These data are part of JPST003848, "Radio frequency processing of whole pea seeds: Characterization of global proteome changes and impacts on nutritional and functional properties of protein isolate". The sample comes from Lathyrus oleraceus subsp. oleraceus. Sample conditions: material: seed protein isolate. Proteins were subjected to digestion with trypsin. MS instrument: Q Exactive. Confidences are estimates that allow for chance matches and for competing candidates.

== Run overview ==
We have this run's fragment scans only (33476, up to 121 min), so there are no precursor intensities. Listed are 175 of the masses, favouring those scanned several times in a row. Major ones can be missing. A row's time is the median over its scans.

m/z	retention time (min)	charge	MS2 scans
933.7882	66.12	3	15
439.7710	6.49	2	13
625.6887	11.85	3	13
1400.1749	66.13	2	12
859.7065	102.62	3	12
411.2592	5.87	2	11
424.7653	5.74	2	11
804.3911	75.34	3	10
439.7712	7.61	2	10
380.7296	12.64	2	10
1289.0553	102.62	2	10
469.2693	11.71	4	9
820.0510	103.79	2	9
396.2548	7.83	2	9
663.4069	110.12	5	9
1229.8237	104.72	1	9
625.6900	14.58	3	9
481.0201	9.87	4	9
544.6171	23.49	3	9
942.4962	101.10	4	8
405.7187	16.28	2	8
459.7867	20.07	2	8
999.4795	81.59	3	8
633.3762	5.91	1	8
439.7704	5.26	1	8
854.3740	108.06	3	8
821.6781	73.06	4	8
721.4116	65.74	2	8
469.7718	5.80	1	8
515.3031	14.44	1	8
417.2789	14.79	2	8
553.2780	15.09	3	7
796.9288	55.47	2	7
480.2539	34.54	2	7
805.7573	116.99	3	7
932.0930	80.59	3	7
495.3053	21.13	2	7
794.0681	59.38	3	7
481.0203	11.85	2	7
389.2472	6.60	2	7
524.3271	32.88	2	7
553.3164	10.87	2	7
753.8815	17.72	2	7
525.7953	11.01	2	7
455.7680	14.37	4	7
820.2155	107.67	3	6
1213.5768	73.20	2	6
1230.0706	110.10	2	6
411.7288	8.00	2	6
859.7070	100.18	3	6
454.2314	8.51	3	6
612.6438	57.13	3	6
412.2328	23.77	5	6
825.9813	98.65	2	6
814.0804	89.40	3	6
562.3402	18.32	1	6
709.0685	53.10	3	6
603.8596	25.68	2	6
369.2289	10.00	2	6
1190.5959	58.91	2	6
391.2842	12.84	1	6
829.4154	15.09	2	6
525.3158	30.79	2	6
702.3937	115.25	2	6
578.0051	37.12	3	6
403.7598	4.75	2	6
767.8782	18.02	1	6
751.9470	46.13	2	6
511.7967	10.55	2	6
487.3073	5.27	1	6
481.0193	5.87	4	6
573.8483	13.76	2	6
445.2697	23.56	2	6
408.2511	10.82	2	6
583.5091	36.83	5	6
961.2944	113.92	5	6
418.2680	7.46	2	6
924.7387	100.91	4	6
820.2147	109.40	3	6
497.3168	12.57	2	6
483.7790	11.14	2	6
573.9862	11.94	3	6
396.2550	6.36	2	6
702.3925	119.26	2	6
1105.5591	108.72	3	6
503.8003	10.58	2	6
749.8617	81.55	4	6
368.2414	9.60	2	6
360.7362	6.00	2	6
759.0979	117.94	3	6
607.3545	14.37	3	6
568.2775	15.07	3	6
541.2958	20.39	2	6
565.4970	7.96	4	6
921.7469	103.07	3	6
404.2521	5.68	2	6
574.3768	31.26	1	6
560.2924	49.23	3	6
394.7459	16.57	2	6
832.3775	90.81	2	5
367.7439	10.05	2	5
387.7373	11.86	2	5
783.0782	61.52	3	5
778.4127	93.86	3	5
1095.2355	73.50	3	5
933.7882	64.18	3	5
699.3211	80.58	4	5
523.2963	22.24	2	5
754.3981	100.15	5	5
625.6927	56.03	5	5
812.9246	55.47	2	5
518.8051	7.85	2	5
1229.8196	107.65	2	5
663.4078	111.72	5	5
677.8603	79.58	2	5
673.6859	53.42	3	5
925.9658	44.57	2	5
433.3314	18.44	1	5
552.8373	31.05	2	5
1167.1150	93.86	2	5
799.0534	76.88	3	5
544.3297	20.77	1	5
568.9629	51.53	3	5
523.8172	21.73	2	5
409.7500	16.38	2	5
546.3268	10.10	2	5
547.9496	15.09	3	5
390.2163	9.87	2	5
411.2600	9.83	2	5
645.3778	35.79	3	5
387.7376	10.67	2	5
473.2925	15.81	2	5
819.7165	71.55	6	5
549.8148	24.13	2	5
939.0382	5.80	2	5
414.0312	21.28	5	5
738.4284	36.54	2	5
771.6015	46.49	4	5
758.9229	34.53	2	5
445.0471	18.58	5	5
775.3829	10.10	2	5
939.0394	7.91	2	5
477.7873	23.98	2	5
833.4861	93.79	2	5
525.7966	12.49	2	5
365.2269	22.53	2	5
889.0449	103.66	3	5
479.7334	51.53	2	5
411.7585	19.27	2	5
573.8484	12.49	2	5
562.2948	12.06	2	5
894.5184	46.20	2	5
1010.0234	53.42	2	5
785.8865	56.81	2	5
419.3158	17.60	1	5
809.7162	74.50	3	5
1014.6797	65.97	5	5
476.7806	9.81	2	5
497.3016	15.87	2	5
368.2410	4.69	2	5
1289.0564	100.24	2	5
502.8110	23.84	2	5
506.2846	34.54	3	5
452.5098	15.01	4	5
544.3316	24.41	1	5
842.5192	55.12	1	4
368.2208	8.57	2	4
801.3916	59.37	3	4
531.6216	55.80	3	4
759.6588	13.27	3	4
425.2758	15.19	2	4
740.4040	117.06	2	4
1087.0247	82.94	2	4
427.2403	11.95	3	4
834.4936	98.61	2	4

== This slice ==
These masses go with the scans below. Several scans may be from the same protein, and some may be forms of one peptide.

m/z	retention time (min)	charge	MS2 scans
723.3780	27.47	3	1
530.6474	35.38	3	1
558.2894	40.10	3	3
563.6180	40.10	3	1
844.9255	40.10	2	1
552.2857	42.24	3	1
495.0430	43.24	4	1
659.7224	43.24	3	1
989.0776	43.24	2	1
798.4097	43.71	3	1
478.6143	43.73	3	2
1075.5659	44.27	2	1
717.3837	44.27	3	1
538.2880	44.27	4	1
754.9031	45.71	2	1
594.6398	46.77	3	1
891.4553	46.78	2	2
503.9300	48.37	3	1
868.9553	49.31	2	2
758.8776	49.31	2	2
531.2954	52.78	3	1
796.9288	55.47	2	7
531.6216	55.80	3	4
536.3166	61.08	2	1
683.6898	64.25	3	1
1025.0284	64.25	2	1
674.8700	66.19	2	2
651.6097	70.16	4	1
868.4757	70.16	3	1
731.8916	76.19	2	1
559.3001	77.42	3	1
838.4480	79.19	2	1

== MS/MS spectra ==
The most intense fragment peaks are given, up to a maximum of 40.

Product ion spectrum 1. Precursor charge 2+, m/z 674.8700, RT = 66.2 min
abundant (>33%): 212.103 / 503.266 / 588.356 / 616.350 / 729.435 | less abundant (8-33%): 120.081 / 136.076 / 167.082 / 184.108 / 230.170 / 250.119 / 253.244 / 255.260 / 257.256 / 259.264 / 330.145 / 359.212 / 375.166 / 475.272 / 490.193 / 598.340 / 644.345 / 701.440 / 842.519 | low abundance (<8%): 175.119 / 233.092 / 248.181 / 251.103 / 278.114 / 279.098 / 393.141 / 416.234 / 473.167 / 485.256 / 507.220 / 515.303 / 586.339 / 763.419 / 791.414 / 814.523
Match: [+229.1629]-EGSLLLPNYN (prob. 99%)
From: Vicilin 47k (vc-2, D3VNE0)
Peak identities: 136.076 Y immonium, 184.108 internal PN-CO, 212.103 internal PN, 230.170 cleaved tag, 278.114 y2-H2O, 279.098 y2-NH3, 359.212 b1, 375.166 internal PNY, 393.141 y3-NH3, 416.234 b2, 475.272 a3, 485.256 b3-H2O, 490.193 y4-NH3, 503.266 b3, 507.220 y4, 588.356 a4, 598.340 b4-H2O, 616.350 b4, 701.440 a5, 729.435 b5, 814.523 a6, 842.519 b6

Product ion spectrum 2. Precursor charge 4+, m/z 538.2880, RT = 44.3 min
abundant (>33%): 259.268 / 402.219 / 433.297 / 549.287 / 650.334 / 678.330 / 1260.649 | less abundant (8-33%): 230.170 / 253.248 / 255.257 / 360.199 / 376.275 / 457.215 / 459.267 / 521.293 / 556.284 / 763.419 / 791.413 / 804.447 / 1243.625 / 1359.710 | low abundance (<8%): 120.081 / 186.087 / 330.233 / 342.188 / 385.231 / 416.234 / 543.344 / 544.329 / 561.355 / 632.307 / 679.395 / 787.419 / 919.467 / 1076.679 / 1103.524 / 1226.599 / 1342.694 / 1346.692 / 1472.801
Match: [+229.1629]-GDFELVGQRN[+0.9840]ENQGK[+229.1629] (prob. 85%) or [+229.1629]-GDFELVGQRNEN[+0.9840]QGK[+229.1629] (prob. 10%)
The site of the modification is ambiguous.
From: Vicilin 47k (vc-2, D3VNE0)
Peak identities, assuming the first: 120.081 F immonium, 186.087 internal GQ, 230.170 cleaved tag, 342.188 internal GQR, 376.275 y1, 402.219 b2, 433.297 y2, 457.215 internal GQRN[+0.9840], 521.293 a3, 543.344 y3-H2O, 544.329 y3-NH3, 549.287 b3, 561.355 y3, 650.334 a4, 678.330 b4, 763.419 a5, 787.419 y5-NH3, 791.413 b5, 804.447 y5, 919.467 y6, 1243.625 y9-NH3, 1260.649 y9, 1342.694 y10-NH3, 1346.692 b10, 1359.710 y10, 1472.801 y11

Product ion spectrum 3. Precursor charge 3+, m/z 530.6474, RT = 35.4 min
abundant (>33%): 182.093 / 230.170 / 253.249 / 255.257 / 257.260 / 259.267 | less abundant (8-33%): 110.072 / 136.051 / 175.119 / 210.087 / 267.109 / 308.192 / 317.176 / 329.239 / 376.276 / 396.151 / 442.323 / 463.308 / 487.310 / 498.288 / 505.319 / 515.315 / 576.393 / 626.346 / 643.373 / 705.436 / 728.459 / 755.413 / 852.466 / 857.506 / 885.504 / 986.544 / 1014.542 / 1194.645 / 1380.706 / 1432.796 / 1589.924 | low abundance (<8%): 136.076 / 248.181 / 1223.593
Match: [+229.1629]-REQIEELSK[+229.1629] (prob. 99%)
From: Vicilin 47k (vc-2, D3VNE0)
Peak identities: 230.170 cleaved tag, 376.276 y1, 463.308 y2, 498.288 b2-NH3, 515.315 b2, 576.393 y3, 626.346 b3-NH3, 643.373 b3, 705.436 y4, 857.506 a5, 885.504 b5, 986.544 a6, 1014.542 b6, 1589.924 precursor

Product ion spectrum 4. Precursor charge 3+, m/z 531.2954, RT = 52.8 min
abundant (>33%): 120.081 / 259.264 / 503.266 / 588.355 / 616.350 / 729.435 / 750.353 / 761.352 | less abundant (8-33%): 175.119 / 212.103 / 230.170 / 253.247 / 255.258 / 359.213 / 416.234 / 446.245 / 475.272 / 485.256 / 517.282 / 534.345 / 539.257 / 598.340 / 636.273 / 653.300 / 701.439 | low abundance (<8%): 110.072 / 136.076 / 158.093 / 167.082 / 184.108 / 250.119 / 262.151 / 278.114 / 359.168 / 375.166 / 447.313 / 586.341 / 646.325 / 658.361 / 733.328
Against scan 1, this peptide measures about 243.14 Da heavier. The peaks in common include that scan's b1, b2, b3, b4 and b5. Moved by the same mass: that scan's y4 to 750.353 (y6 here).
Match: [+229.1629]-EGSLLLPNYNSR (prob. 99%)
From: Vicilin 47k (vc-2, D3VNE0)
Peak identities: 136.076 Y immonium, 158.093 y1-NH3, 175.119 y1, 184.108 internal PN-CO, 212.103 internal PN, 230.170 cleaved tag, 250.119 internal NY-CO, 262.151 y2, 278.114 internal NY, 359.168 y3-NH3, 359.213 b1, 375.166 internal PNY, 416.234 b2, 475.272 a3, 485.256 b3-H2O, 503.266 b3, 539.257 y4, 588.355 a4, 598.340 b4-H2O, 616.350 b4, 636.273 y5-NH3, 653.300 y5, 701.439 a5, 729.435 b5, 733.328 y6-NH3, 750.353 y6

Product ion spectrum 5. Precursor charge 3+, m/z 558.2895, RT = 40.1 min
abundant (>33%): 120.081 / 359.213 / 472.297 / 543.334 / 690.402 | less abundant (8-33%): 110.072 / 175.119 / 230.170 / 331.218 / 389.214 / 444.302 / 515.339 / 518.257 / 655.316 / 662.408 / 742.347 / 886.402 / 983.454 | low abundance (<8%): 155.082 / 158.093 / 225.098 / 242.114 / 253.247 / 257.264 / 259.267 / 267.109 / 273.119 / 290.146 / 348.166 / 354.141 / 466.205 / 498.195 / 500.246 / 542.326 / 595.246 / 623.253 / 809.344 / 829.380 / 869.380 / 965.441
Match: [+229.1629]-ELAFPGSSHEVDR (prob. 99%)
From: Vicilin 47k (vc-2, D3VNE0)
Peak identities: 110.072 H immonium, 120.081 F immonium, 155.082 internal PG, 158.093 y1-NH3, 175.119 y1, 225.098 internal SH, 230.170 cleaved tag, 242.114 internal PGS, 267.109 internal HE, 273.119 y2-NH3, 290.146 y2, 331.218 a1, 354.141 internal SHE, 359.213 b1, 389.214 y3, 444.302 a2, 466.205 internal PGSSH, 472.297 b2, 500.246 y4-H2O, 515.339 a3, 518.257 y4, 543.334 b3, 595.246 internal PGSSHE, 655.316 y5, 662.408 a4, 690.402 b4, 742.347 y6, 829.380 y7, 869.380 y8-NH3, 886.402 y8, 965.441 y9-H2O, 983.454 y9

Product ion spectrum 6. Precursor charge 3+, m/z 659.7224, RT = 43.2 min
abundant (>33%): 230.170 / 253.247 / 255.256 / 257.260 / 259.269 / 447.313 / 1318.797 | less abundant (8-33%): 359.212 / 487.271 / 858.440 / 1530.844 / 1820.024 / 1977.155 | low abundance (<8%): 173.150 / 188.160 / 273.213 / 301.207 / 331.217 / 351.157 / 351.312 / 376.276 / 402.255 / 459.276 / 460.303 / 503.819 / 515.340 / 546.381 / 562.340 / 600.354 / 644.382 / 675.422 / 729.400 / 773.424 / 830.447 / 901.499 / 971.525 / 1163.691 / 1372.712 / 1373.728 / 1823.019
Match: [+229.1629]-EQIEELSK[+229.1629]N[+0.9840]AK[+229.1629] (prob. 99%)
From: Vicilin 47k (vc-2, D3VNE0)
Peak identities: 230.170 cleaved tag, 331.217 a1, 359.212 b1, 376.276 y1, 447.313 y2, 459.276 a2, 460.303 y4++, 487.271 b2, 503.819 y5++, 562.340 y3, 600.354 b3, 729.400 b4, 830.447 a5, 858.440 b5, 971.525 b6, 1530.844 b9, 1977.155 precursor

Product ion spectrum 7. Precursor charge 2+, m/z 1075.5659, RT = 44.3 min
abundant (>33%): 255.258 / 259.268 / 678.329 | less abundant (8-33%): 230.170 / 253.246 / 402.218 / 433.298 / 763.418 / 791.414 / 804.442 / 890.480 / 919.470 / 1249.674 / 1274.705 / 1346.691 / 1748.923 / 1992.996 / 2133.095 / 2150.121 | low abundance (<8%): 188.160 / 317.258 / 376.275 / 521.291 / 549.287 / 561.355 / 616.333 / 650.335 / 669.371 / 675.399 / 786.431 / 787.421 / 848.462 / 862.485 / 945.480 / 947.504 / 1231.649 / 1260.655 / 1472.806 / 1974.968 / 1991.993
The same neutral mass as scan 2, at another charge and at about the same time. The peaks in common include scan 2's b10, y1, y2, y3, y5, y6, y9 and y11.
Match: [+229.1629]-GDFELVGQRN[+0.9840]ENQGK[+229.1629] (prob. 99%)
From: Vicilin 47k (vc-2, D3VNE0)
Peak identities: 230.170 cleaved tag, 376.275 y1, 402.218 b2, 433.298 y2, 521.291 a3, 549.287 b3, 561.355 y3, 616.333 b9++, 650.335 a4, 675.399 y4, 678.329 b4, 763.418 a5, 786.431 y5-H2O, 787.421 y5-NH3, 791.414 b5, 804.442 y5, 862.485 a6, 890.480 b6, 919.470 y6, 947.504 b7, 1260.655 y9, 1346.691 b10, 1472.806 y11, 1748.923 y13, 2150.121 precursor

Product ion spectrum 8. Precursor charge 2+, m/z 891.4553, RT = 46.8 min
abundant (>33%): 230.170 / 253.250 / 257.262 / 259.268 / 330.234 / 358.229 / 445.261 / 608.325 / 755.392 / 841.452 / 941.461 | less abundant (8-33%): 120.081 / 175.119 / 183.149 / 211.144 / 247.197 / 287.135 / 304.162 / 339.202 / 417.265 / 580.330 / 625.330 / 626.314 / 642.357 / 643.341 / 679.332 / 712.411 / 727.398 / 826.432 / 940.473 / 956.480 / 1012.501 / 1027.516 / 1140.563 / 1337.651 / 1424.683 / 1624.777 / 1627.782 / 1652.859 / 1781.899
Match: [+229.1629]-QSYFAN[+0.9840]AQPLQRE (prob. 99%)
From: Vicilin 47k (vc-2, D3VNE0)
Peak identities: 120.081 F immonium, 183.149 internal PL-CO, 211.144 internal PL, 230.170 cleaved tag, 287.135 y2-NH3, 304.162 y2, 330.234 a1, 339.202 internal QPL, 358.229 b1, 417.265 a2, 445.261 b2, 580.330 a3, 608.325 b3, 625.330 y5-NH3, 642.357 y5, 727.398 a4, 755.392 b4, 826.432 b5, 841.452 y7, 941.461 b6, 956.480 y8, 1012.501 b7, 1027.516 y9, 1140.563 b8, 1337.651 y11, 1424.683 y12, 1781.899 precursor

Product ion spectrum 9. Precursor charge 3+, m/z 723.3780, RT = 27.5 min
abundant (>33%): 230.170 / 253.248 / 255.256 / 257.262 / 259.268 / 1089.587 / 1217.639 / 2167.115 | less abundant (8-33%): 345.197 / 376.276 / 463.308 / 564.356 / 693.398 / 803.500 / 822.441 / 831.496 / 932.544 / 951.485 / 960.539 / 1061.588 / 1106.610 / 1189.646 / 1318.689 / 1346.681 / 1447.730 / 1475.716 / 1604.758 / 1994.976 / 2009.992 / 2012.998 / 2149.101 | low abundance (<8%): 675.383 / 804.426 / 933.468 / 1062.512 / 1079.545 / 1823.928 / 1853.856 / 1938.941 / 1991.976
Match: [+229.1629]-DK[+229.1629]EEEQEEETSK[+229.1629] (prob. 99%)
From: Vicilin 47k (vc-2, D3VNE0)
Peak identities: 230.170 cleaved tag, 345.197 b1, 376.276 y1, 463.308 y2, 564.356 y3, 675.383 y4-H2O, 693.398 y4, 803.500 a3, 804.426 y5-H2O, 822.441 y5, 831.496 b3, 932.544 a4, 933.468 y6-H2O, 951.485 y6, 960.539 b4, 1061.588 a5, 1062.512 y7-NH3, 1079.545 y7, 1089.587 b5, 1189.646 a6, 1217.639 b6, 1318.689 a7, 1346.681 b7, 1447.730 a8, 1475.716 b8, 1604.758 b9, 1823.928 y11

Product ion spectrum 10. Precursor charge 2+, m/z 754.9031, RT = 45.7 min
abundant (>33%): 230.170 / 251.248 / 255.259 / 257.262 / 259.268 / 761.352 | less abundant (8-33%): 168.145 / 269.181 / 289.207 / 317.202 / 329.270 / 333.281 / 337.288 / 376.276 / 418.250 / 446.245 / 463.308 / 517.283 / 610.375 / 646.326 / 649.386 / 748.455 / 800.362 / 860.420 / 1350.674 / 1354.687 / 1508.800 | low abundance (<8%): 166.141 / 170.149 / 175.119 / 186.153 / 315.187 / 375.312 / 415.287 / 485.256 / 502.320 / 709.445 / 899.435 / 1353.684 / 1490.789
Match: [+229.1629]-SVSSESGPFNLR (prob. 60%) or another sequence or form (prob. 40%)
From: Vicilin 47k (vc-2, D3VNE0), if the peptide is right
Peak identities: 175.119 y1, 230.170 cleaved tag, 289.207 a1, 317.202 b1, 1508.800 precursor

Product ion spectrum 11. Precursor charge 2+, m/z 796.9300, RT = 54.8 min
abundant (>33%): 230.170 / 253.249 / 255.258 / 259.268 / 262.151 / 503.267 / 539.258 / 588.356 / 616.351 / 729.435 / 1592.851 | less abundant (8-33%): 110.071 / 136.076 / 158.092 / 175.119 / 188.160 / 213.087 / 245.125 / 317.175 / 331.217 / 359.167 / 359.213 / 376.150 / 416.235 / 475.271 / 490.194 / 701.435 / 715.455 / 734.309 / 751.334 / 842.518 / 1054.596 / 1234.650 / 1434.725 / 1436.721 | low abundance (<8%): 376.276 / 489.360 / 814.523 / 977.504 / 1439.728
Compared with scan 4, this peptide measures about 0.98 Da heavier. The peaks in common include scan 4's b1, b2, b3, b4, b5, y1, y2 and y4. Shifted by that mass: that scan's y6 to 751.334.
Match: [+229.1629]-EGSLLLPN[+0.9840]YNSR (prob. 99%)
From: Vicilin 47k (vc-2, D3VNE0)
Peak identities: 136.076 Y immonium, 158.092 y1-NH3, 175.119 y1, 213.087 internal PN[+0.9840], 230.170 cleaved tag, 245.125 y2-NH3, 262.151 y2, 331.217 a1, 359.167 y3-NH3, 359.213 b1, 376.150 internal PN[+0.9840]Y, 416.235 b2, 475.271 a3, 490.194 internal PN[+0.9840]YN, 503.267 b3, 539.258 y4, 588.356 a4, 616.351 b4, 701.435 a5, 729.435 b5, 734.309 y6-NH3, 751.334 y6, 814.523 a6, 842.518 b6, 977.504 y8, 1054.596 b8, 1234.650 y11, 1592.851 precursor

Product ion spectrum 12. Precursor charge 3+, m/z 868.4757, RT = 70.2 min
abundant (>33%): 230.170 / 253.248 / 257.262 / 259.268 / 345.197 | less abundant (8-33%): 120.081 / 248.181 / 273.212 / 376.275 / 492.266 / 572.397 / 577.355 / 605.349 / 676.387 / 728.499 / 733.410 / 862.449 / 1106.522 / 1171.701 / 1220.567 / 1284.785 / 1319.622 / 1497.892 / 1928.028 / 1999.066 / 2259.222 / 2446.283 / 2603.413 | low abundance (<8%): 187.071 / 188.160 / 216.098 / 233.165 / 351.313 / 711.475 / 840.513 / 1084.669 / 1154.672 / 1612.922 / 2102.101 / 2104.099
Match: [+229.1629]-N[+0.9840]FLAGEEDNVISQVERPVK[+229.1629] (prob. 99%)
From: Vicilin 47k (vc-2, D3VNE0)
Peak identities: 120.081 F immonium, 187.071 internal GE, 216.098 internal SQ, 230.170 cleaved tag, 345.197 b1, 376.275 y1, 492.266 b2, 572.397 y3, 577.355 a3, 605.349 b3, 676.387 b4, 711.475 y4-NH3, 728.499 y4, 733.410 b5, 840.513 y5-NH3, 862.449 b6, 1084.669 y7, 1106.522 b8, 1154.672 y8-NH3, 1171.701 y8, 1220.567 b9, 1284.785 y9, 1319.622 b10, 1497.892 y11, 1612.922 y12, 1928.028 y15, 1999.066 y16, 2259.222 y18, 2603.413 precursor

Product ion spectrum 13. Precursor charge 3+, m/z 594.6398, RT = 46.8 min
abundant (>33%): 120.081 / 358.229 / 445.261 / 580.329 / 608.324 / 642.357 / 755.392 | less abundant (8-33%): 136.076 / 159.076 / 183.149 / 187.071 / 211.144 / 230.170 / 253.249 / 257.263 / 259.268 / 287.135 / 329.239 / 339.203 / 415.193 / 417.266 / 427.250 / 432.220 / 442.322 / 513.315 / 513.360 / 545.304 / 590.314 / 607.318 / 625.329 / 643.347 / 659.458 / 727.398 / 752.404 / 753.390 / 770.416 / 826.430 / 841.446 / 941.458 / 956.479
Same neutral mass as scan 8, in a different charge state and at about the same time. Shared peaks include that scan's b2, b3, b4, b5, b6, y5, y7 and y8.
Match: [+229.1629]-QSYFAN[+0.9840]AQPLQRE (prob. 99%)
From: Vicilin 47k (vc-2, D3VNE0)
Peak identities: 120.081 F immonium, 136.076 Y immonium, 159.076 internal AN[+0.9840]-CO, 183.149 internal PL-CO, 187.071 internal AN[+0.9840], 211.144 internal PL, 230.170 cleaved tag, 287.135 y2-NH3, 339.203 internal QPL, 358.229 b1, 415.193 y3-NH3, 417.266 a2, 427.250 b2-H2O, 432.220 y3, 445.261 b2, 545.304 y4, 580.329 a3, 590.314 b3-H2O, 608.324 b3, 625.329 y5-NH3, 642.357 y5, 727.398 a4, 752.404 y6-H2O, 753.390 y6-NH3, 755.392 b4, 770.416 y6, 826.430 b5, 841.446 y7, 941.458 b6, 956.479 y8

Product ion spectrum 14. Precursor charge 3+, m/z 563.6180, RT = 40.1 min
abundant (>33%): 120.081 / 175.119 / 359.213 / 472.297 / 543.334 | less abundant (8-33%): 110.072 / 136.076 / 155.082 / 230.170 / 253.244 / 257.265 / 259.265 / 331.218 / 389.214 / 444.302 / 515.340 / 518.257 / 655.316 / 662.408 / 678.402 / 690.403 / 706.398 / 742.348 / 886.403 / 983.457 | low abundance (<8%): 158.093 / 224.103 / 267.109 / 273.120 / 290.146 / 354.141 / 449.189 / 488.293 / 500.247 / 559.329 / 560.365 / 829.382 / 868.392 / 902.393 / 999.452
Match: no peptide assigned

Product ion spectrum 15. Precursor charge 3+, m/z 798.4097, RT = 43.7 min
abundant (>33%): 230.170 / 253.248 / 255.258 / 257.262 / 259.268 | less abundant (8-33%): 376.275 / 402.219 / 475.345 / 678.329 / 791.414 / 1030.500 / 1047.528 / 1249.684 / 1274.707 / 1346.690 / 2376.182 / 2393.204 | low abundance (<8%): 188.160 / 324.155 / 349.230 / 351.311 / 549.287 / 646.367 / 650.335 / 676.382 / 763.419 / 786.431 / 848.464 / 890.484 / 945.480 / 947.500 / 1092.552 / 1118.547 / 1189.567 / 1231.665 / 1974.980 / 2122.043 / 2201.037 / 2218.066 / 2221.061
Compared with scan 2, the neutral mass is about 243.08 Da heavier. Recurring here: that scan's b2, b3, b4, b5 and b10. Shifted by that mass: that scan's y2 to 676.382 (y4 here), y5 to 1047.528 (y7 here).
Match: [+229.1629]-GDFELVGQRN[+0.9840]ENQGK[+229.1629]EN (prob. 90%)
From: Vicilin 47k (vc-2, D3VNE0)
Peak identities: 230.170 cleaved tag, 402.219 b2, 549.287 b3, 650.335 a4, 676.382 y4, 678.329 b4, 763.419 a5, 786.431 y5-H2O, 791.414 b5, 890.484 b6, 947.500 b7, 1030.500 y7-NH3, 1047.528 y7, 1231.665 b9, 1346.690 b10, 1974.980 y15-NH3, 2393.204 precursor

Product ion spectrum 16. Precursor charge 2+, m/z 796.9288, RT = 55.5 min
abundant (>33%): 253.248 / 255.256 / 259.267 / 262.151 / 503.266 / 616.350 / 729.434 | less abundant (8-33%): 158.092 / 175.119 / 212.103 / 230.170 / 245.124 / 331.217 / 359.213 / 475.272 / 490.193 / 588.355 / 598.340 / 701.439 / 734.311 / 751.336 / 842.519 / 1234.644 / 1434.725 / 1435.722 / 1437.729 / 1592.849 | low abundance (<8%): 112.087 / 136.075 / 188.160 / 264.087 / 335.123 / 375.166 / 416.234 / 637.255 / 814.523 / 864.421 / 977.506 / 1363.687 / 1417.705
Same precursor as scan 11. A modification may sit on another residue here, which would move the fragments between the two sites. Shared peaks include scan 11's b4, b5, b6, y1, y2, y6, y8 and y11.
Match: [+229.1629]-EGSLLLPNYN[+0.9840]SR (prob. 98%)
From: Vicilin 47k (vc-2, D3VNE0)
Peak identities: 112.087 R-NH3 immonium, 136.075 Y immonium, 158.092 y1-NH3, 175.119 y1, 212.103 internal PN, 230.170 cleaved tag, 245.124 y2-NH3, 262.151 y2, 331.217 a1, 359.213 b1, 375.166 internal PNY, 416.234 b2, 475.272 a3, 490.193 internal PNYN[+0.9840], 503.266 b3, 588.355 a4, 598.340 b4-H2O, 616.350 b4, 637.255 y5-NH3, 701.439 a5, 729.434 b5, 734.311 y6-NH3, 751.336 y6, 814.523 a6, 842.519 b6, 864.421 y7, 977.506 y8, 1234.644 y11, 1592.849 precursor

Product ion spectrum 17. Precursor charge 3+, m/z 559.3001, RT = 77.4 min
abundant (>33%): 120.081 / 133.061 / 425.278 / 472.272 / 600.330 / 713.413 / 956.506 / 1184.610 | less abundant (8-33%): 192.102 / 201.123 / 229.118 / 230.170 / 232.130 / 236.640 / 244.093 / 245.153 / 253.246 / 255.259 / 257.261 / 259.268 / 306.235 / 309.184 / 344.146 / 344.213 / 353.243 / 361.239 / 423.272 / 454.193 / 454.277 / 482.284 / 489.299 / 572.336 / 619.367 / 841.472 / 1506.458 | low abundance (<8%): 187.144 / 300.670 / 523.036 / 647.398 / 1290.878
Match: [+229.1629]-NQQLQDLDLFVN (prob. 50%) or [+229.1629]-NQQLQDLDIFVN (prob. 50%)
The sequence fits with Ile and with Leu.
From: Vicilin 47k (vc-2, D3VNE0)
Peak identities, assuming the first: 120.081 F immonium, 133.061 y1, 201.123 internal DL-CO, 229.118 internal DL, 230.170 cleaved tag, 232.130 y2, 244.093 internal QD, 344.146 internal DLD, 344.213 b1, 472.272 b2, 572.336 a3, 600.330 b3, 713.413 b4, 841.472 b5, 956.506 b6, 1184.610 b8

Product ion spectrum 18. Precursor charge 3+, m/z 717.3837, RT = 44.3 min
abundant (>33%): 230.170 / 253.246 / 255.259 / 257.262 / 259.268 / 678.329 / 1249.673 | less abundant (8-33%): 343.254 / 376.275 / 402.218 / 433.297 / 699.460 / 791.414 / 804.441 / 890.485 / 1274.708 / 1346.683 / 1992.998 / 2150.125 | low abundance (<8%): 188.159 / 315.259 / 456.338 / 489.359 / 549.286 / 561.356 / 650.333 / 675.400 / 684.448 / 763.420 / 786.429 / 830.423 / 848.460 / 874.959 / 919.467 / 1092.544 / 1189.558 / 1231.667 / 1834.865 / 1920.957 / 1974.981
The same neutral mass as scan 2, in a different charge state and at about the same time. The peaks in common include that scan's b4, b5, b10, y1, y2, y3, y5 and y6.
Match: [+229.1629]-GDFELVGQRN[+0.9840]ENQGK[+229.1629] (prob. 99%)
From: Vicilin 47k (vc-2, D3VNE0)
Peak identities: 230.170 cleaved tag, 376.275 y1, 402.218 b2, 433.297 y2, 549.286 b3, 561.356 y3, 650.333 a4, 675.400 y4, 678.329 b4, 763.420 a5, 786.429 y5-H2O, 791.414 b5, 804.441 y5, 874.959 y13++, 890.485 b6, 919.467 y6, 1231.667 b9, 1346.683 b10, 2150.125 precursor

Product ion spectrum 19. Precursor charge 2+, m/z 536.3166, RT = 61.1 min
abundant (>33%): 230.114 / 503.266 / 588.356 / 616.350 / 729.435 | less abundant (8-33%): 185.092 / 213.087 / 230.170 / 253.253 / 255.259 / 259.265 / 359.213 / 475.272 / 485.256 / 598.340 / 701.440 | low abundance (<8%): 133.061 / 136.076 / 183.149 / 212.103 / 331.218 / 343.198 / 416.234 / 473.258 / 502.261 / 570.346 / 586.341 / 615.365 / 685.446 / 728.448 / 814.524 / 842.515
Compared with scan 1, the neutral mass is about 277.11 Da lighter. The peaks in common include scan 1's b1, b2, b3, b4, b5 and b6. Shifted by that mass: that scan's y4 to 230.114 (y2 here).
Match: [+229.1629]-EGSLLLPN (prob. 99%)
From: Vicilin 47k (vc-2, D3VNE0)
Peak identities: 133.061 y1, 212.103 y2-H2O, 213.087 y2-NH3, 230.114 y2, 230.170 cleaved tag, 331.218 a1, 343.198 y3, 359.213 b1, 416.234 b2, 475.272 a3, 485.256 b3-H2O, 503.266 b3, 588.356 a4, 598.340 b4-H2O, 616.350 b4, 701.440 a5, 729.435 b5, 814.524 a6, 842.515 b6

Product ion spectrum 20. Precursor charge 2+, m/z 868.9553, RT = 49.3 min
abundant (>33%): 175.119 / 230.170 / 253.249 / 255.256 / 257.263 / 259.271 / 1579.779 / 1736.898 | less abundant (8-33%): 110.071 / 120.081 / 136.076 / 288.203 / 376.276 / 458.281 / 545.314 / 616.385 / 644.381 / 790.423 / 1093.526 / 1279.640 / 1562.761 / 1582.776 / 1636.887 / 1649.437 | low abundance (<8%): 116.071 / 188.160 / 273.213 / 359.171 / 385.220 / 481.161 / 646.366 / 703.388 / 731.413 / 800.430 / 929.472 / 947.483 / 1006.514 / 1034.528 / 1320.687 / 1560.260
Match: [+229.1629]-K[+100.0160]SVSSESGPFNLR (prob. 90%)
From: Vicilin 47k (vc-2, D3VNE0)
Peak identities: 120.081 F immonium, 175.119 y1, 230.170 cleaved tag, 288.203 y2, 359.171 internal PFN, 385.220 y3-NH3, 458.281 b1, 545.314 b2, 616.385 a3, 644.381 b3, 646.366 y5, 703.388 y6, 731.413 b4, 790.423 y7, 800.430 b5-H2O, 929.472 b6-H2O, 947.483 b6, 1034.528 b7, 1093.526 y10, 1736.898 precursor

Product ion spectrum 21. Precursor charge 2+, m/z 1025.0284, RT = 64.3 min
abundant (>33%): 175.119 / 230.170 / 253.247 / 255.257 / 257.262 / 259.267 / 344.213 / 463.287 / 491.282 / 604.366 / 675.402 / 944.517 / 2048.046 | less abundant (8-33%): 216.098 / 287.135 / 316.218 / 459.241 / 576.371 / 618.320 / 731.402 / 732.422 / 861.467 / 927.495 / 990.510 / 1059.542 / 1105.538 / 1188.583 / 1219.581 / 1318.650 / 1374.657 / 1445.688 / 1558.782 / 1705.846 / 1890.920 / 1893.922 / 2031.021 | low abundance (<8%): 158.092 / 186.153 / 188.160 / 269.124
Match: [+229.1629]-NFLAGEEDNVISQVER (prob. 99%)
From: Vicilin 47k (vc-2, D3VNE0)
Peak identities: 158.092 y1-NH3, 175.119 y1, 216.098 internal SQ, 230.170 cleaved tag, 287.135 y2-NH3, 316.218 a1, 344.213 b1, 463.287 a2, 491.282 b2, 576.371 a3, 604.366 b3, 618.320 y5, 675.402 b4, 731.402 y6, 732.422 b5, 861.467 b6, 927.495 y8-NH3, 944.517 y8, 990.510 b7, 1059.542 y9, 1105.538 b8, 1188.583 y10, 1219.581 b9, 1318.650 b10, 1374.657 y12, 1445.688 y13, 1558.782 y14, 1705.846 y15

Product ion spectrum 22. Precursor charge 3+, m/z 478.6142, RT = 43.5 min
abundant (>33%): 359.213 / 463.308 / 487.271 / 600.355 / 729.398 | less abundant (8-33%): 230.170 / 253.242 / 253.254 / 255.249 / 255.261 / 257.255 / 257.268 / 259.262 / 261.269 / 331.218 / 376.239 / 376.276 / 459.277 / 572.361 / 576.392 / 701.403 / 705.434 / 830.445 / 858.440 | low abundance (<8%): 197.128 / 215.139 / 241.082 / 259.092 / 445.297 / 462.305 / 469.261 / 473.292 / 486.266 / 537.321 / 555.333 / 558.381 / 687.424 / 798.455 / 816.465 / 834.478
Compared with scan 3, the neutral mass is about 156.10 Da lighter. The peaks in common include that scan's y1, y2, y3 and y4. Shifted by that mass: scan 3's b2 to 359.213 (b1 here), b3 to 487.271 (b2 here), b5 to 729.398 (b4 here), b6 to 858.440 (b5 here).
Match: [+229.1629]-EQIEELSK[+229.1629] (prob. 99%)
From: Vicilin 47k (vc-2, D3VNE0)
Peak identities: 230.170 cleaved tag, 241.082 internal EE-H2O, 259.092 internal EE, 331.218 a1, 359.213 b1, 376.276 y1, 445.297 y2-H2O, 459.277 a2, 463.308 y2, 469.261 b2-H2O, 487.271 b2, 558.381 y3-H2O, 572.361 a3, 576.392 y3, 600.355 b3, 687.424 y4-H2O, 701.403 a4, 705.434 y4, 729.398 b4, 816.465 y5-H2O, 830.445 a5, 834.478 y5, 858.440 b5

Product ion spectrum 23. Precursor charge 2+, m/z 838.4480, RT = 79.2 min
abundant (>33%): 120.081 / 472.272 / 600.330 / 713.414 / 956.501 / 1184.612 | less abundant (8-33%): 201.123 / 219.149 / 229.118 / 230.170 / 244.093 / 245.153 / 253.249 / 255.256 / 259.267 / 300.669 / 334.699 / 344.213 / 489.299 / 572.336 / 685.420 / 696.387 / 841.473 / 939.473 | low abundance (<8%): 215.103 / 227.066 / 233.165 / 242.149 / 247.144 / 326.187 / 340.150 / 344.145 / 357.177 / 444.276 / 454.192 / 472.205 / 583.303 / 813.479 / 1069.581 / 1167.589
Match: [+229.1629]-NQQLQDLDLFVN (prob. 50%) or [+229.1629]-NQQLQDLDIFVN (prob. 50%)
The sequence fits with Ile and with Leu.
From: Vicilin 47k (vc-2, D3VNE0)
Peak identities, assuming the first: 120.081 F immonium, 201.123 internal DL-CO, 215.103 y2-NH3, 219.149 internal FV-CO, 229.118 internal DL, 230.170 cleaved tag, 242.149 internal QL, 244.093 internal QD, 247.144 internal FV, 344.145 internal DLD, 344.213 b1, 357.177 internal LQD, 444.276 a2, 472.205 internal QDLD, 472.272 b2, 572.336 a3, 583.303 b3-NH3, 600.330 b3, 685.420 a4, 696.387 b4-NH3, 713.414 b4, 813.479 a5, 841.473 b5, 939.473 b6-NH3, 956.501 b6, 1069.581 b7, 1167.589 b8-NH3, 1184.612 b8

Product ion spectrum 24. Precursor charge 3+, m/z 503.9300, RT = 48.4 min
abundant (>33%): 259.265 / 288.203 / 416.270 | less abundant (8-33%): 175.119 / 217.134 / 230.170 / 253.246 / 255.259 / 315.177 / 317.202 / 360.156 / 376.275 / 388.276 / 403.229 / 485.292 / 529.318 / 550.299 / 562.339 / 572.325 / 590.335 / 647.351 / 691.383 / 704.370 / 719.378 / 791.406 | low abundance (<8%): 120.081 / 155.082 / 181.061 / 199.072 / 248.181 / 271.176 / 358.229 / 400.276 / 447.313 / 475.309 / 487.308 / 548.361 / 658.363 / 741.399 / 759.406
Match: [+229.1629]-SVSSESGPFN[+0.9840]LR (prob. 99%)
From: Vicilin 47k (vc-2, D3VNE0)
Peak identities: 120.081 F immonium, 155.082 internal GP, 175.119 y1, 230.170 cleaved tag, 271.176 y2-NH3, 288.203 y2, 317.202 b1, 360.156 internal PFN[+0.9840], 388.276 a2, 403.229 y3, 416.270 b2, 475.309 a3, 485.292 b3-H2O, 550.299 y4, 562.339 a4, 572.325 b4-H2O, 590.335 b4, 647.351 y5, 691.383 a5, 704.370 y6, 719.378 b5, 791.406 y7

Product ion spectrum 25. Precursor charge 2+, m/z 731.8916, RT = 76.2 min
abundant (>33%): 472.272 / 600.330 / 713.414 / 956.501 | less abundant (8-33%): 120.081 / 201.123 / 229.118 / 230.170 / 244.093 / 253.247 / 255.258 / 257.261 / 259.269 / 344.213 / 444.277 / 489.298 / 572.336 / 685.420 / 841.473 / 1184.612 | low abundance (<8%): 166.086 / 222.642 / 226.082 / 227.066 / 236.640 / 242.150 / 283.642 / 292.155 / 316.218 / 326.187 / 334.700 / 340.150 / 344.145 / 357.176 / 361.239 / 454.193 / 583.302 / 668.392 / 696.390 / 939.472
Match: [+229.1629]-NQQLQDLDLF (prob. 50%) or [+229.1629]-NQQLQDLDIF (prob. 50%)
The sequence fits with Ile and with Leu.
From: Vicilin 47k (vc-2, D3VNE0)
Peak identities, assuming the first: 120.081 F immonium, 166.086 y1, 201.123 internal DL-CO, 229.118 internal DL, 230.170 cleaved tag, 242.150 internal QL, 244.093 internal QD, 316.218 a1, 344.145 internal DLD, 344.213 b1, 357.176 internal LQD, 444.277 a2, 472.272 b2, 572.336 a3, 583.302 b3-NH3, 600.330 b3, 685.420 a4, 696.390 b4-NH3, 713.414 b4, 841.473 b5, 939.472 b6-NH3, 956.501 b6, 1184.612 b8

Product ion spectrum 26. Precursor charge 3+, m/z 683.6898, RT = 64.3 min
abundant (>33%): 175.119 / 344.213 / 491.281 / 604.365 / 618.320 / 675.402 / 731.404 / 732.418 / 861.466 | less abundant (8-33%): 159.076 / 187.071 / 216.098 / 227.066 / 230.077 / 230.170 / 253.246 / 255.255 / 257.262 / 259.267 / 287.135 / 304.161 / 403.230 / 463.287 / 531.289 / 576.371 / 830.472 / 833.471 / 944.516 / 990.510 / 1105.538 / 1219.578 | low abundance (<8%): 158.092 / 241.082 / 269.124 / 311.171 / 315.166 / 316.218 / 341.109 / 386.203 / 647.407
Same neutral mass as scan 21, at another charge and at about the same time. Shared peaks include scan 21's b6, b7, b8, b9, y1, y5, y6 and y8.
Match: [+229.1629]-NFLAGEEDNVISQVER (prob. 99%)
From: Vicilin 47k (vc-2, D3VNE0)
Peak identities: 158.092 y1-NH3, 159.076 internal GE-CO, 175.119 y1, 187.071 internal GE, 216.098 internal SQ, 230.077 internal DN, 230.170 cleaved tag, 287.135 y2-NH3, 304.161 y2, 315.166 internal SQV, 316.218 a1, 344.213 b1, 386.203 y3-NH3, 403.230 y3, 463.287 a2, 491.281 b2, 531.289 y4, 576.371 a3, 604.365 b3, 618.320 y5, 647.407 a4, 675.402 b4, 731.404 y6, 732.418 b5, 830.472 y7, 833.471 a6, 861.466 b6, 944.516 y8, 990.510 b7, 1105.538 b8, 1219.578 b9

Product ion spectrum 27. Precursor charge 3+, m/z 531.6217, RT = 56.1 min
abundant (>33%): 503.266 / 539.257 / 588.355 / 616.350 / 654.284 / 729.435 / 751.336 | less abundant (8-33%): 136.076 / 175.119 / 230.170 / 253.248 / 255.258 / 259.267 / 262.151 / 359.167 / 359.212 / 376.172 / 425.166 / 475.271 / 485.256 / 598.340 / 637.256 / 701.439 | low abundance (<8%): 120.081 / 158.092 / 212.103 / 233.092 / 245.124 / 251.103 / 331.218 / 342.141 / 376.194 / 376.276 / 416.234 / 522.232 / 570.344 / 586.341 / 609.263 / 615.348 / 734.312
The same neutral mass as scan 16, in a different charge state. A modification may sit on another residue here, which would move the fragments between the two sites. Shared peaks include that scan's b1, b2, b3, b4, b5, y1, y2 and y6.
Match: [+229.1629]-EGSLLLPN[+0.9840]YNSR (prob. 90%)
From: Vicilin 47k (vc-2, D3VNE0)
Peak identities: 136.076 Y immonium, 158.092 y1-NH3, 175.119 y1, 230.170 cleaved tag, 245.124 y2-NH3, 262.151 y2, 331.218 a1, 359.167 y3-NH3, 359.212 b1, 376.172 y6++, 376.194 y3, 416.234 b2, 475.271 a3, 485.256 b3-H2O, 503.266 b3, 522.232 y4-NH3, 539.257 y4, 588.355 a4, 598.340 b4-H2O, 616.350 b4, 637.256 y5-NH3, 654.284 y5, 701.439 a5, 729.435 b5, 734.312 y6-NH3, 751.336 y6

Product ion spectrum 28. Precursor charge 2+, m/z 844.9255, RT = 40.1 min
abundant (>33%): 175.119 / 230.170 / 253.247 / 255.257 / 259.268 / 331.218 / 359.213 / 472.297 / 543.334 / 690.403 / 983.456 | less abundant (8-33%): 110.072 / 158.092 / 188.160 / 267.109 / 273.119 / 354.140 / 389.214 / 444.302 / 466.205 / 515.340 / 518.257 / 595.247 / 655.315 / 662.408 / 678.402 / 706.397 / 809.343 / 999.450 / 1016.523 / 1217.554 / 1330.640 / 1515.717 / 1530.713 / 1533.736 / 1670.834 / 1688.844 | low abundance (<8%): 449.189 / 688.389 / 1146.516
Compared with scan 5, the neutral mass is about 15.99 Da heavier. Shared peaks include that scan's b1, b2, b3, b4, y1, y3, y4 and y5. Shifted by that mass: that scan's y9 to 999.450.
Match: [+229.1629]-ELAFP[+15.9949]GSSHEVDR (prob. 65%) or another sequence or form (prob. 35%)
From: Vicilin 47k (vc-2, D3VNE0), if the peptide is right
Peak identities: 110.072 H immonium, 158.092 y1-NH3, 175.119 y1, 230.170 cleaved tag, 267.109 internal HE, 273.119 y2-NH3, 331.218 a1, 354.140 internal SHE, 359.213 b1, 389.214 y3, 444.302 a2, 472.297 b2, 515.340 a3, 518.257 y4, 543.334 b3, 655.315 y5, 662.408 a4, 690.403 b4, 999.450 y9, 1016.523 b8-H2O, 1146.516 y10, 1217.554 y11, 1330.640 y12, 1688.844 precursor

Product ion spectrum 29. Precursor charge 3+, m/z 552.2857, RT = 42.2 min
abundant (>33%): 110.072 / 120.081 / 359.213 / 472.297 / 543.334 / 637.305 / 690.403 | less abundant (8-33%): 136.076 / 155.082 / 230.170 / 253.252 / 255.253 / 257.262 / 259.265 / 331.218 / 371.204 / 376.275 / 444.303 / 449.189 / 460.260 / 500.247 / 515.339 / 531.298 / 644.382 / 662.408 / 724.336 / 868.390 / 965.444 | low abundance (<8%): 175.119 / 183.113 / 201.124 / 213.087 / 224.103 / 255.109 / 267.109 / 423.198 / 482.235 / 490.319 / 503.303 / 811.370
Relative to scan 5, the neutral mass is about 18.01 Da lighter. The peaks in common include that scan's b1, b2, b3, b4 and y1. Shifted by that mass: scan 5's y3 to 371.204, y4 to 500.247, y5 to 637.305, y6 to 724.336, y7 to 811.370.
Match: [+229.1629]-ELAFPGSSHEVD[-18.0106]R (prob. 90%)
From: Vicilin 47k (vc-2, D3VNE0)
Peak identities: 110.072 H immonium, 120.081 F immonium, 155.082 internal PG, 175.119 y1, 230.170 cleaved tag, 255.109 y2-NH3, 267.109 internal HE, 331.218 a1, 359.213 b1, 371.204 y3, 444.303 a2, 472.297 b2, 482.235 y4-H2O, 500.247 y4, 515.339 a3, 543.334 b3, 637.305 y5, 662.408 a4, 690.403 b4, 724.336 y6, 811.370 y7, 868.390 y8, 965.444 y9

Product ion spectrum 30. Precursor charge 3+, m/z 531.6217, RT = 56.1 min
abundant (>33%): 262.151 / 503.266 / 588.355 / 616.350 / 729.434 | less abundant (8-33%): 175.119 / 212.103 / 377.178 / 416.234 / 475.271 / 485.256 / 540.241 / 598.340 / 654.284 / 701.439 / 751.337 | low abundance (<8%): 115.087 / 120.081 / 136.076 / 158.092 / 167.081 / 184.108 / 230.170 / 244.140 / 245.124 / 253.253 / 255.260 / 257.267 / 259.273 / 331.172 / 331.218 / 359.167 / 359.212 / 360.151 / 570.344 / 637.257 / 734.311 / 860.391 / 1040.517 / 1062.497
Same precursor as scan 27 and at about the same time. A modification may sit on another residue here, which would move the fragments between the two sites. Recurring here: scan 27's b2, b3, b4, b5, y1, y2, y5 and y6.
Match: [+229.1629]-EGSLLLPNYN[+0.9840]SR (prob. 99%)
From: Vicilin 47k (vc-2, D3VNE0)
Peak identities: 136.076 Y immonium, 158.092 y1-NH3, 175.119 y1, 184.108 internal PN-CO, 212.103 internal PN, 230.170 cleaved tag, 244.140 y2-H2O, 245.124 y2-NH3, 262.151 y2, 331.218 a1, 359.167 y3-H2O, 359.212 b1, 360.151 y3-NH3, 377.178 y3, 416.234 b2, 475.271 a3, 485.256 b3-H2O, 503.266 b3, 540.241 y4, 588.355 a4, 598.340 b4-H2O, 616.350 b4, 637.257 y5-NH3, 654.284 y5, 701.439 a5, 729.434 b5, 734.311 y6-NH3, 751.337 y6

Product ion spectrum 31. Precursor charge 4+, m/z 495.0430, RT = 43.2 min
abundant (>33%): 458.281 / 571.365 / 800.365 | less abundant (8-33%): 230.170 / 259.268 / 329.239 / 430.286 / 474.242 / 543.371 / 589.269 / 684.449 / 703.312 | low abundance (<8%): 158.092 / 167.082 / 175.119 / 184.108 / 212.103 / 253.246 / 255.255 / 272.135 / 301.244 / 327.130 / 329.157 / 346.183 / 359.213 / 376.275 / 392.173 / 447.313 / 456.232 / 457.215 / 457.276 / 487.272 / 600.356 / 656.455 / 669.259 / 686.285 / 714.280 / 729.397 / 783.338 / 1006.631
The same neutral mass as scan 6, at another charge and at about the same time. The peaks in common include that scan's b1, b2, b3, b4, y1 and y2.
Match: [+229.1629]-EQIEELSK[+229.1629]N[+0.9840]AK[+229.1629] (prob. 85%) or another sequence or form (prob. 15%)
From: Vicilin 47k (vc-2, D3VNE0)
Peak identities: 230.170 cleaved tag, 359.213 b1, 376.275 y1, 430.286 y2-NH3, 447.313 y2, 487.272 b2, 600.356 b3, 729.397 b4, 1006.631 y5

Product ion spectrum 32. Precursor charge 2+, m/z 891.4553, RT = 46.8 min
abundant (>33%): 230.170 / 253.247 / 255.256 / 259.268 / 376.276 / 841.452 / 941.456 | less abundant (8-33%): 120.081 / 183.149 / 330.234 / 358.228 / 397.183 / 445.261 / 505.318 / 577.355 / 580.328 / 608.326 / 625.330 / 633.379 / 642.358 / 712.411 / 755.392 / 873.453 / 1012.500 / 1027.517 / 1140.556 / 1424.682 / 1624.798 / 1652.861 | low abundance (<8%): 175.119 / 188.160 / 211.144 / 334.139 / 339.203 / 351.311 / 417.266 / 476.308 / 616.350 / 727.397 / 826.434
Same precursor as scan 8 and at about the same time. The peaks in common include scan 8's b5, b6, b7, b8, y5, y7, y9 and y12.
Match: [+229.1629]-QSYFAN[+0.9840]AQPLQRE (prob. 99%)
From: Vicilin 47k (vc-2, D3VNE0)
Peak identities: 120.081 F immonium, 230.170 cleaved tag, 330.234 a1, 334.139 internal FAN[+0.9840], 339.203 internal QPL, 358.228 b1, 417.266 a2, 445.261 b2, 580.328 a3, 608.326 b3, 625.330 y5-NH3, 642.358 y5, 727.397 a4, 755.392 b4, 826.434 b5, 841.452 y7, 941.456 b6, 1012.500 b7, 1027.517 y9, 1140.556 b8, 1424.682 y12

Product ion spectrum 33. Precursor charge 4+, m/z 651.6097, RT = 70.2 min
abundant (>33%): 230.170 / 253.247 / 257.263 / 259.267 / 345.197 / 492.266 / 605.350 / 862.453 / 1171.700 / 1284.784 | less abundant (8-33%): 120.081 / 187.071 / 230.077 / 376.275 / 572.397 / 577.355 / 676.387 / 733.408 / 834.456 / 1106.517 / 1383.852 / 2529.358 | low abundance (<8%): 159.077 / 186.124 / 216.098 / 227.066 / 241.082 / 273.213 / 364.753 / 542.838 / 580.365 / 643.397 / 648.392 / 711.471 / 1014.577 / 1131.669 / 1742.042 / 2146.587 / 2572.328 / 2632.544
Same neutral mass as scan 12, at another charge and at about the same time. Recurring here: that scan's b4, b5, b6, b8, y1, y3, y8 and y9.
Match: [+229.1629]-N[+0.9840]FLAGEEDNVISQVERPVK[+229.1629] (prob. 99%)
From: Vicilin 47k (vc-2, D3VNE0)
Peak identities: 120.081 F immonium, 159.077 internal GE-CO, 187.071 internal GE, 216.098 internal SQ, 230.077 internal DN, 230.170 cleaved tag, 345.197 b1, 364.753 y4++, 376.275 y1, 492.266 b2, 542.838 y7++, 572.397 y3, 577.355 a3, 605.350 b3, 648.392 a4, 676.387 b4, 711.471 y4-NH3, 733.408 b5, 834.456 a6, 862.453 b6, 1106.517 b8, 1171.700 y8, 1284.784 y9, 1383.852 y10

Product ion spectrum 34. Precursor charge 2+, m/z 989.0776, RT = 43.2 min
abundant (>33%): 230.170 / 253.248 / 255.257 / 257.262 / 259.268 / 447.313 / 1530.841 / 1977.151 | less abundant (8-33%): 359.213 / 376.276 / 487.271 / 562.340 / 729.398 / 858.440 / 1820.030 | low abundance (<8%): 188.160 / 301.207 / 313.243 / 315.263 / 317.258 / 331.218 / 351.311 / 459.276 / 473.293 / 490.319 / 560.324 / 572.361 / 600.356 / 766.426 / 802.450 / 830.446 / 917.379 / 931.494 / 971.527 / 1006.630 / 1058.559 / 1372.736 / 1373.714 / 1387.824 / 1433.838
The same neutral mass as scan 31, in a different charge state and at about the same time. Recurring here: that scan's b1, b2, b3, b4, y1, y2 and y5.
Match: [+229.1629]-EQIEELSK[+229.1629]N[+0.9840]AK[+229.1629] (prob. 99%)
From: Vicilin 47k (vc-2, D3VNE0)
Peak identities: 230.170 cleaved tag, 331.218 a1, 359.213 b1, 376.276 y1, 447.313 y2, 459.276 a2, 487.271 b2, 560.324 internal SK[+229.1629]N[+0.9840], 562.340 y3, 572.361 a3, 600.356 b3, 729.398 b4, 830.446 a5, 858.440 b5, 971.527 b6, 1006.630 y5, 1058.559 b7, 1530.841 b9, 1977.151 precursor

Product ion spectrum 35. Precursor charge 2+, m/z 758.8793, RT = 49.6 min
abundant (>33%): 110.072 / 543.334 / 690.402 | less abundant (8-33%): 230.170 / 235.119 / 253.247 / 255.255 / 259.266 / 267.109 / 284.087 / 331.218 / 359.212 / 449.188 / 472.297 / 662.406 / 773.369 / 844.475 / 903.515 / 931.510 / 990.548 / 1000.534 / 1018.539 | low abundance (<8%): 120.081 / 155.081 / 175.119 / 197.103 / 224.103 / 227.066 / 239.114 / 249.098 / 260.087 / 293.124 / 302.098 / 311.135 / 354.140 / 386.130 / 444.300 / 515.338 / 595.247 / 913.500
Compared with scan 5, the neutral mass is about 156.10 Da lighter. Recurring here: that scan's b1, b2, b3 and b4.
Match: [+229.1629]-ELAFPGSSHEVD (prob. 99%)
From: Vicilin 47k (vc-2, D3VNE0)
Peak identities: 110.072 H immonium, 120.081 F immonium, 155.081 internal PG, 230.170 cleaved tag, 239.114 internal HE-CO, 249.098 internal HE-H2O, 267.109 internal HE, 331.218 a1, 354.140 internal SHE, 359.212 b1, 444.300 a2, 472.297 b2, 515.338 a3, 543.334 b3, 595.247 internal PGSSHE, 662.406 a4, 690.402 b4, 844.475 b6, 903.515 a7, 913.500 b7-H2O, 931.510 b7, 990.548 a8, 1000.534 b8-H2O, 1018.539 b8

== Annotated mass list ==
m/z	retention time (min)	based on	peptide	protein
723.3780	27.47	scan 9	[+229.1629]-DK[+229.1629]EEEQEEETSK[+229.1629]	vc-2
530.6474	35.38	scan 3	[+229.1629]-REQIEELSK[+229.1629]	vc-2
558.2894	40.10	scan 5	[+229.1629]-ELAFPGSSHEVDR	vc-2
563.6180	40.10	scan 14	no label	-
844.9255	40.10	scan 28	[+229.1629]-ELAFP[+15.9949]GSSHEVDR (uncertain)	vc-2, if the peptide is right
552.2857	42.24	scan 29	[+229.1629]-ELAFPGSSHEVD[-18.0106]R	vc-2
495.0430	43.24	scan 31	[+229.1629]-EQIEELSK[+229.1629]N[+0.9840]AK[+229.1629]	vc-2
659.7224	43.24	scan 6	[+229.1629]-EQIEELSK[+229.1629]N[+0.9840]AK[+229.1629]	vc-2
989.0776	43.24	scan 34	[+229.1629]-EQIEELSK[+229.1629]N[+0.9840]AK[+229.1629]	vc-2
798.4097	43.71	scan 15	[+229.1629]-GDFELVGQRN[+0.9840]ENQGK[+229.1629]EN	vc-2
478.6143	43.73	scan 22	[+229.1629]-EQIEELSK[+229.1629]	vc-2
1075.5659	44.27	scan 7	[+229.1629]-GDFELVGQRN[+0.9840]ENQGK[+229.1629]	vc-2
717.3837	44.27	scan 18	[+229.1629]-GDFELVGQRN[+0.9840]ENQGK[+229.1629]	vc-2
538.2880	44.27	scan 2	[+229.1629]-GDFELVGQRN[+0.9840]ENQGK[+229.1629] (site uncertain)	vc-2
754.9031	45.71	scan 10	[+229.1629]-SVSSESGPFNLR (uncertain)	vc-2, if the peptide is right
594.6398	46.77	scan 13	[+229.1629]-QSYFAN[+0.9840]AQPLQRE	vc-2
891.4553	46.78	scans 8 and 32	[+229.1629]-QSYFAN[+0.9840]AQPLQRE	vc-2
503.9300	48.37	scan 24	[+229.1629]-SVSSESGPFN[+0.9840]LR	vc-2
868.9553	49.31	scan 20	[+229.1629]-K[+100.0160]SVSSESGPFNLR	vc-2
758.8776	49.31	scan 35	[+229.1629]-ELAFPGSSHEVD	vc-2
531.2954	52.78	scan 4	[+229.1629]-EGSLLLPNYNSR	vc-2
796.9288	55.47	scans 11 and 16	[+229.1629]-EGSLLLPN[+0.9840]YNSR	vc-2
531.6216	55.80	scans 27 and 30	[+229.1629]-EGSLLLPNYN[+0.9840]SR	vc-2
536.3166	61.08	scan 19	[+229.1629]-EGSLLLPN	vc-2
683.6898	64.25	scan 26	[+229.1629]-NFLAGEEDNVISQVER	vc-2
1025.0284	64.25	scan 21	[+229.1629]-NFLAGEEDNVISQVER	vc-2
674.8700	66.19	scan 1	[+229.1629]-EGSLLLPNYN	vc-2
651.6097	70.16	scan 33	[+229.1629]-N[+0.9840]FLAGEEDNVISQVERPVK[+229.1629]	vc-2
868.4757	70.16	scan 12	[+229.1629]-N[+0.9840]FLAGEEDNVISQVERPVK[+229.1629]	vc-2
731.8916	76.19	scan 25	[+229.1629]-NQQLQDLDLF (I or L uncertain)	vc-2
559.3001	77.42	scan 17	[+229.1629]-NQQLQDLDLFVN (I or L uncertain)	vc-2
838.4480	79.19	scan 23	[+229.1629]-NQQLQDLDLFVN (I or L uncertain)	vc-2

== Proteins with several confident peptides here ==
- Scans 1, 2, 3, 4, 5, 6, 7, 8, 9, 11, 12, 13, 15, 16, 17, 18, 19, 20, 21, 22, 23, 24, 25, 26, 27, 29, 30, 31, 32, 33, 34 and 35: 18 peptides of Vicilin 47k (vc-2, D3VNE0). These scans cover residues 228-239, 244-256, 277-288, 294-305, 317-345, 391-422 and 429-441 of its 441 residues. Scans 10 and 28 may belong here too.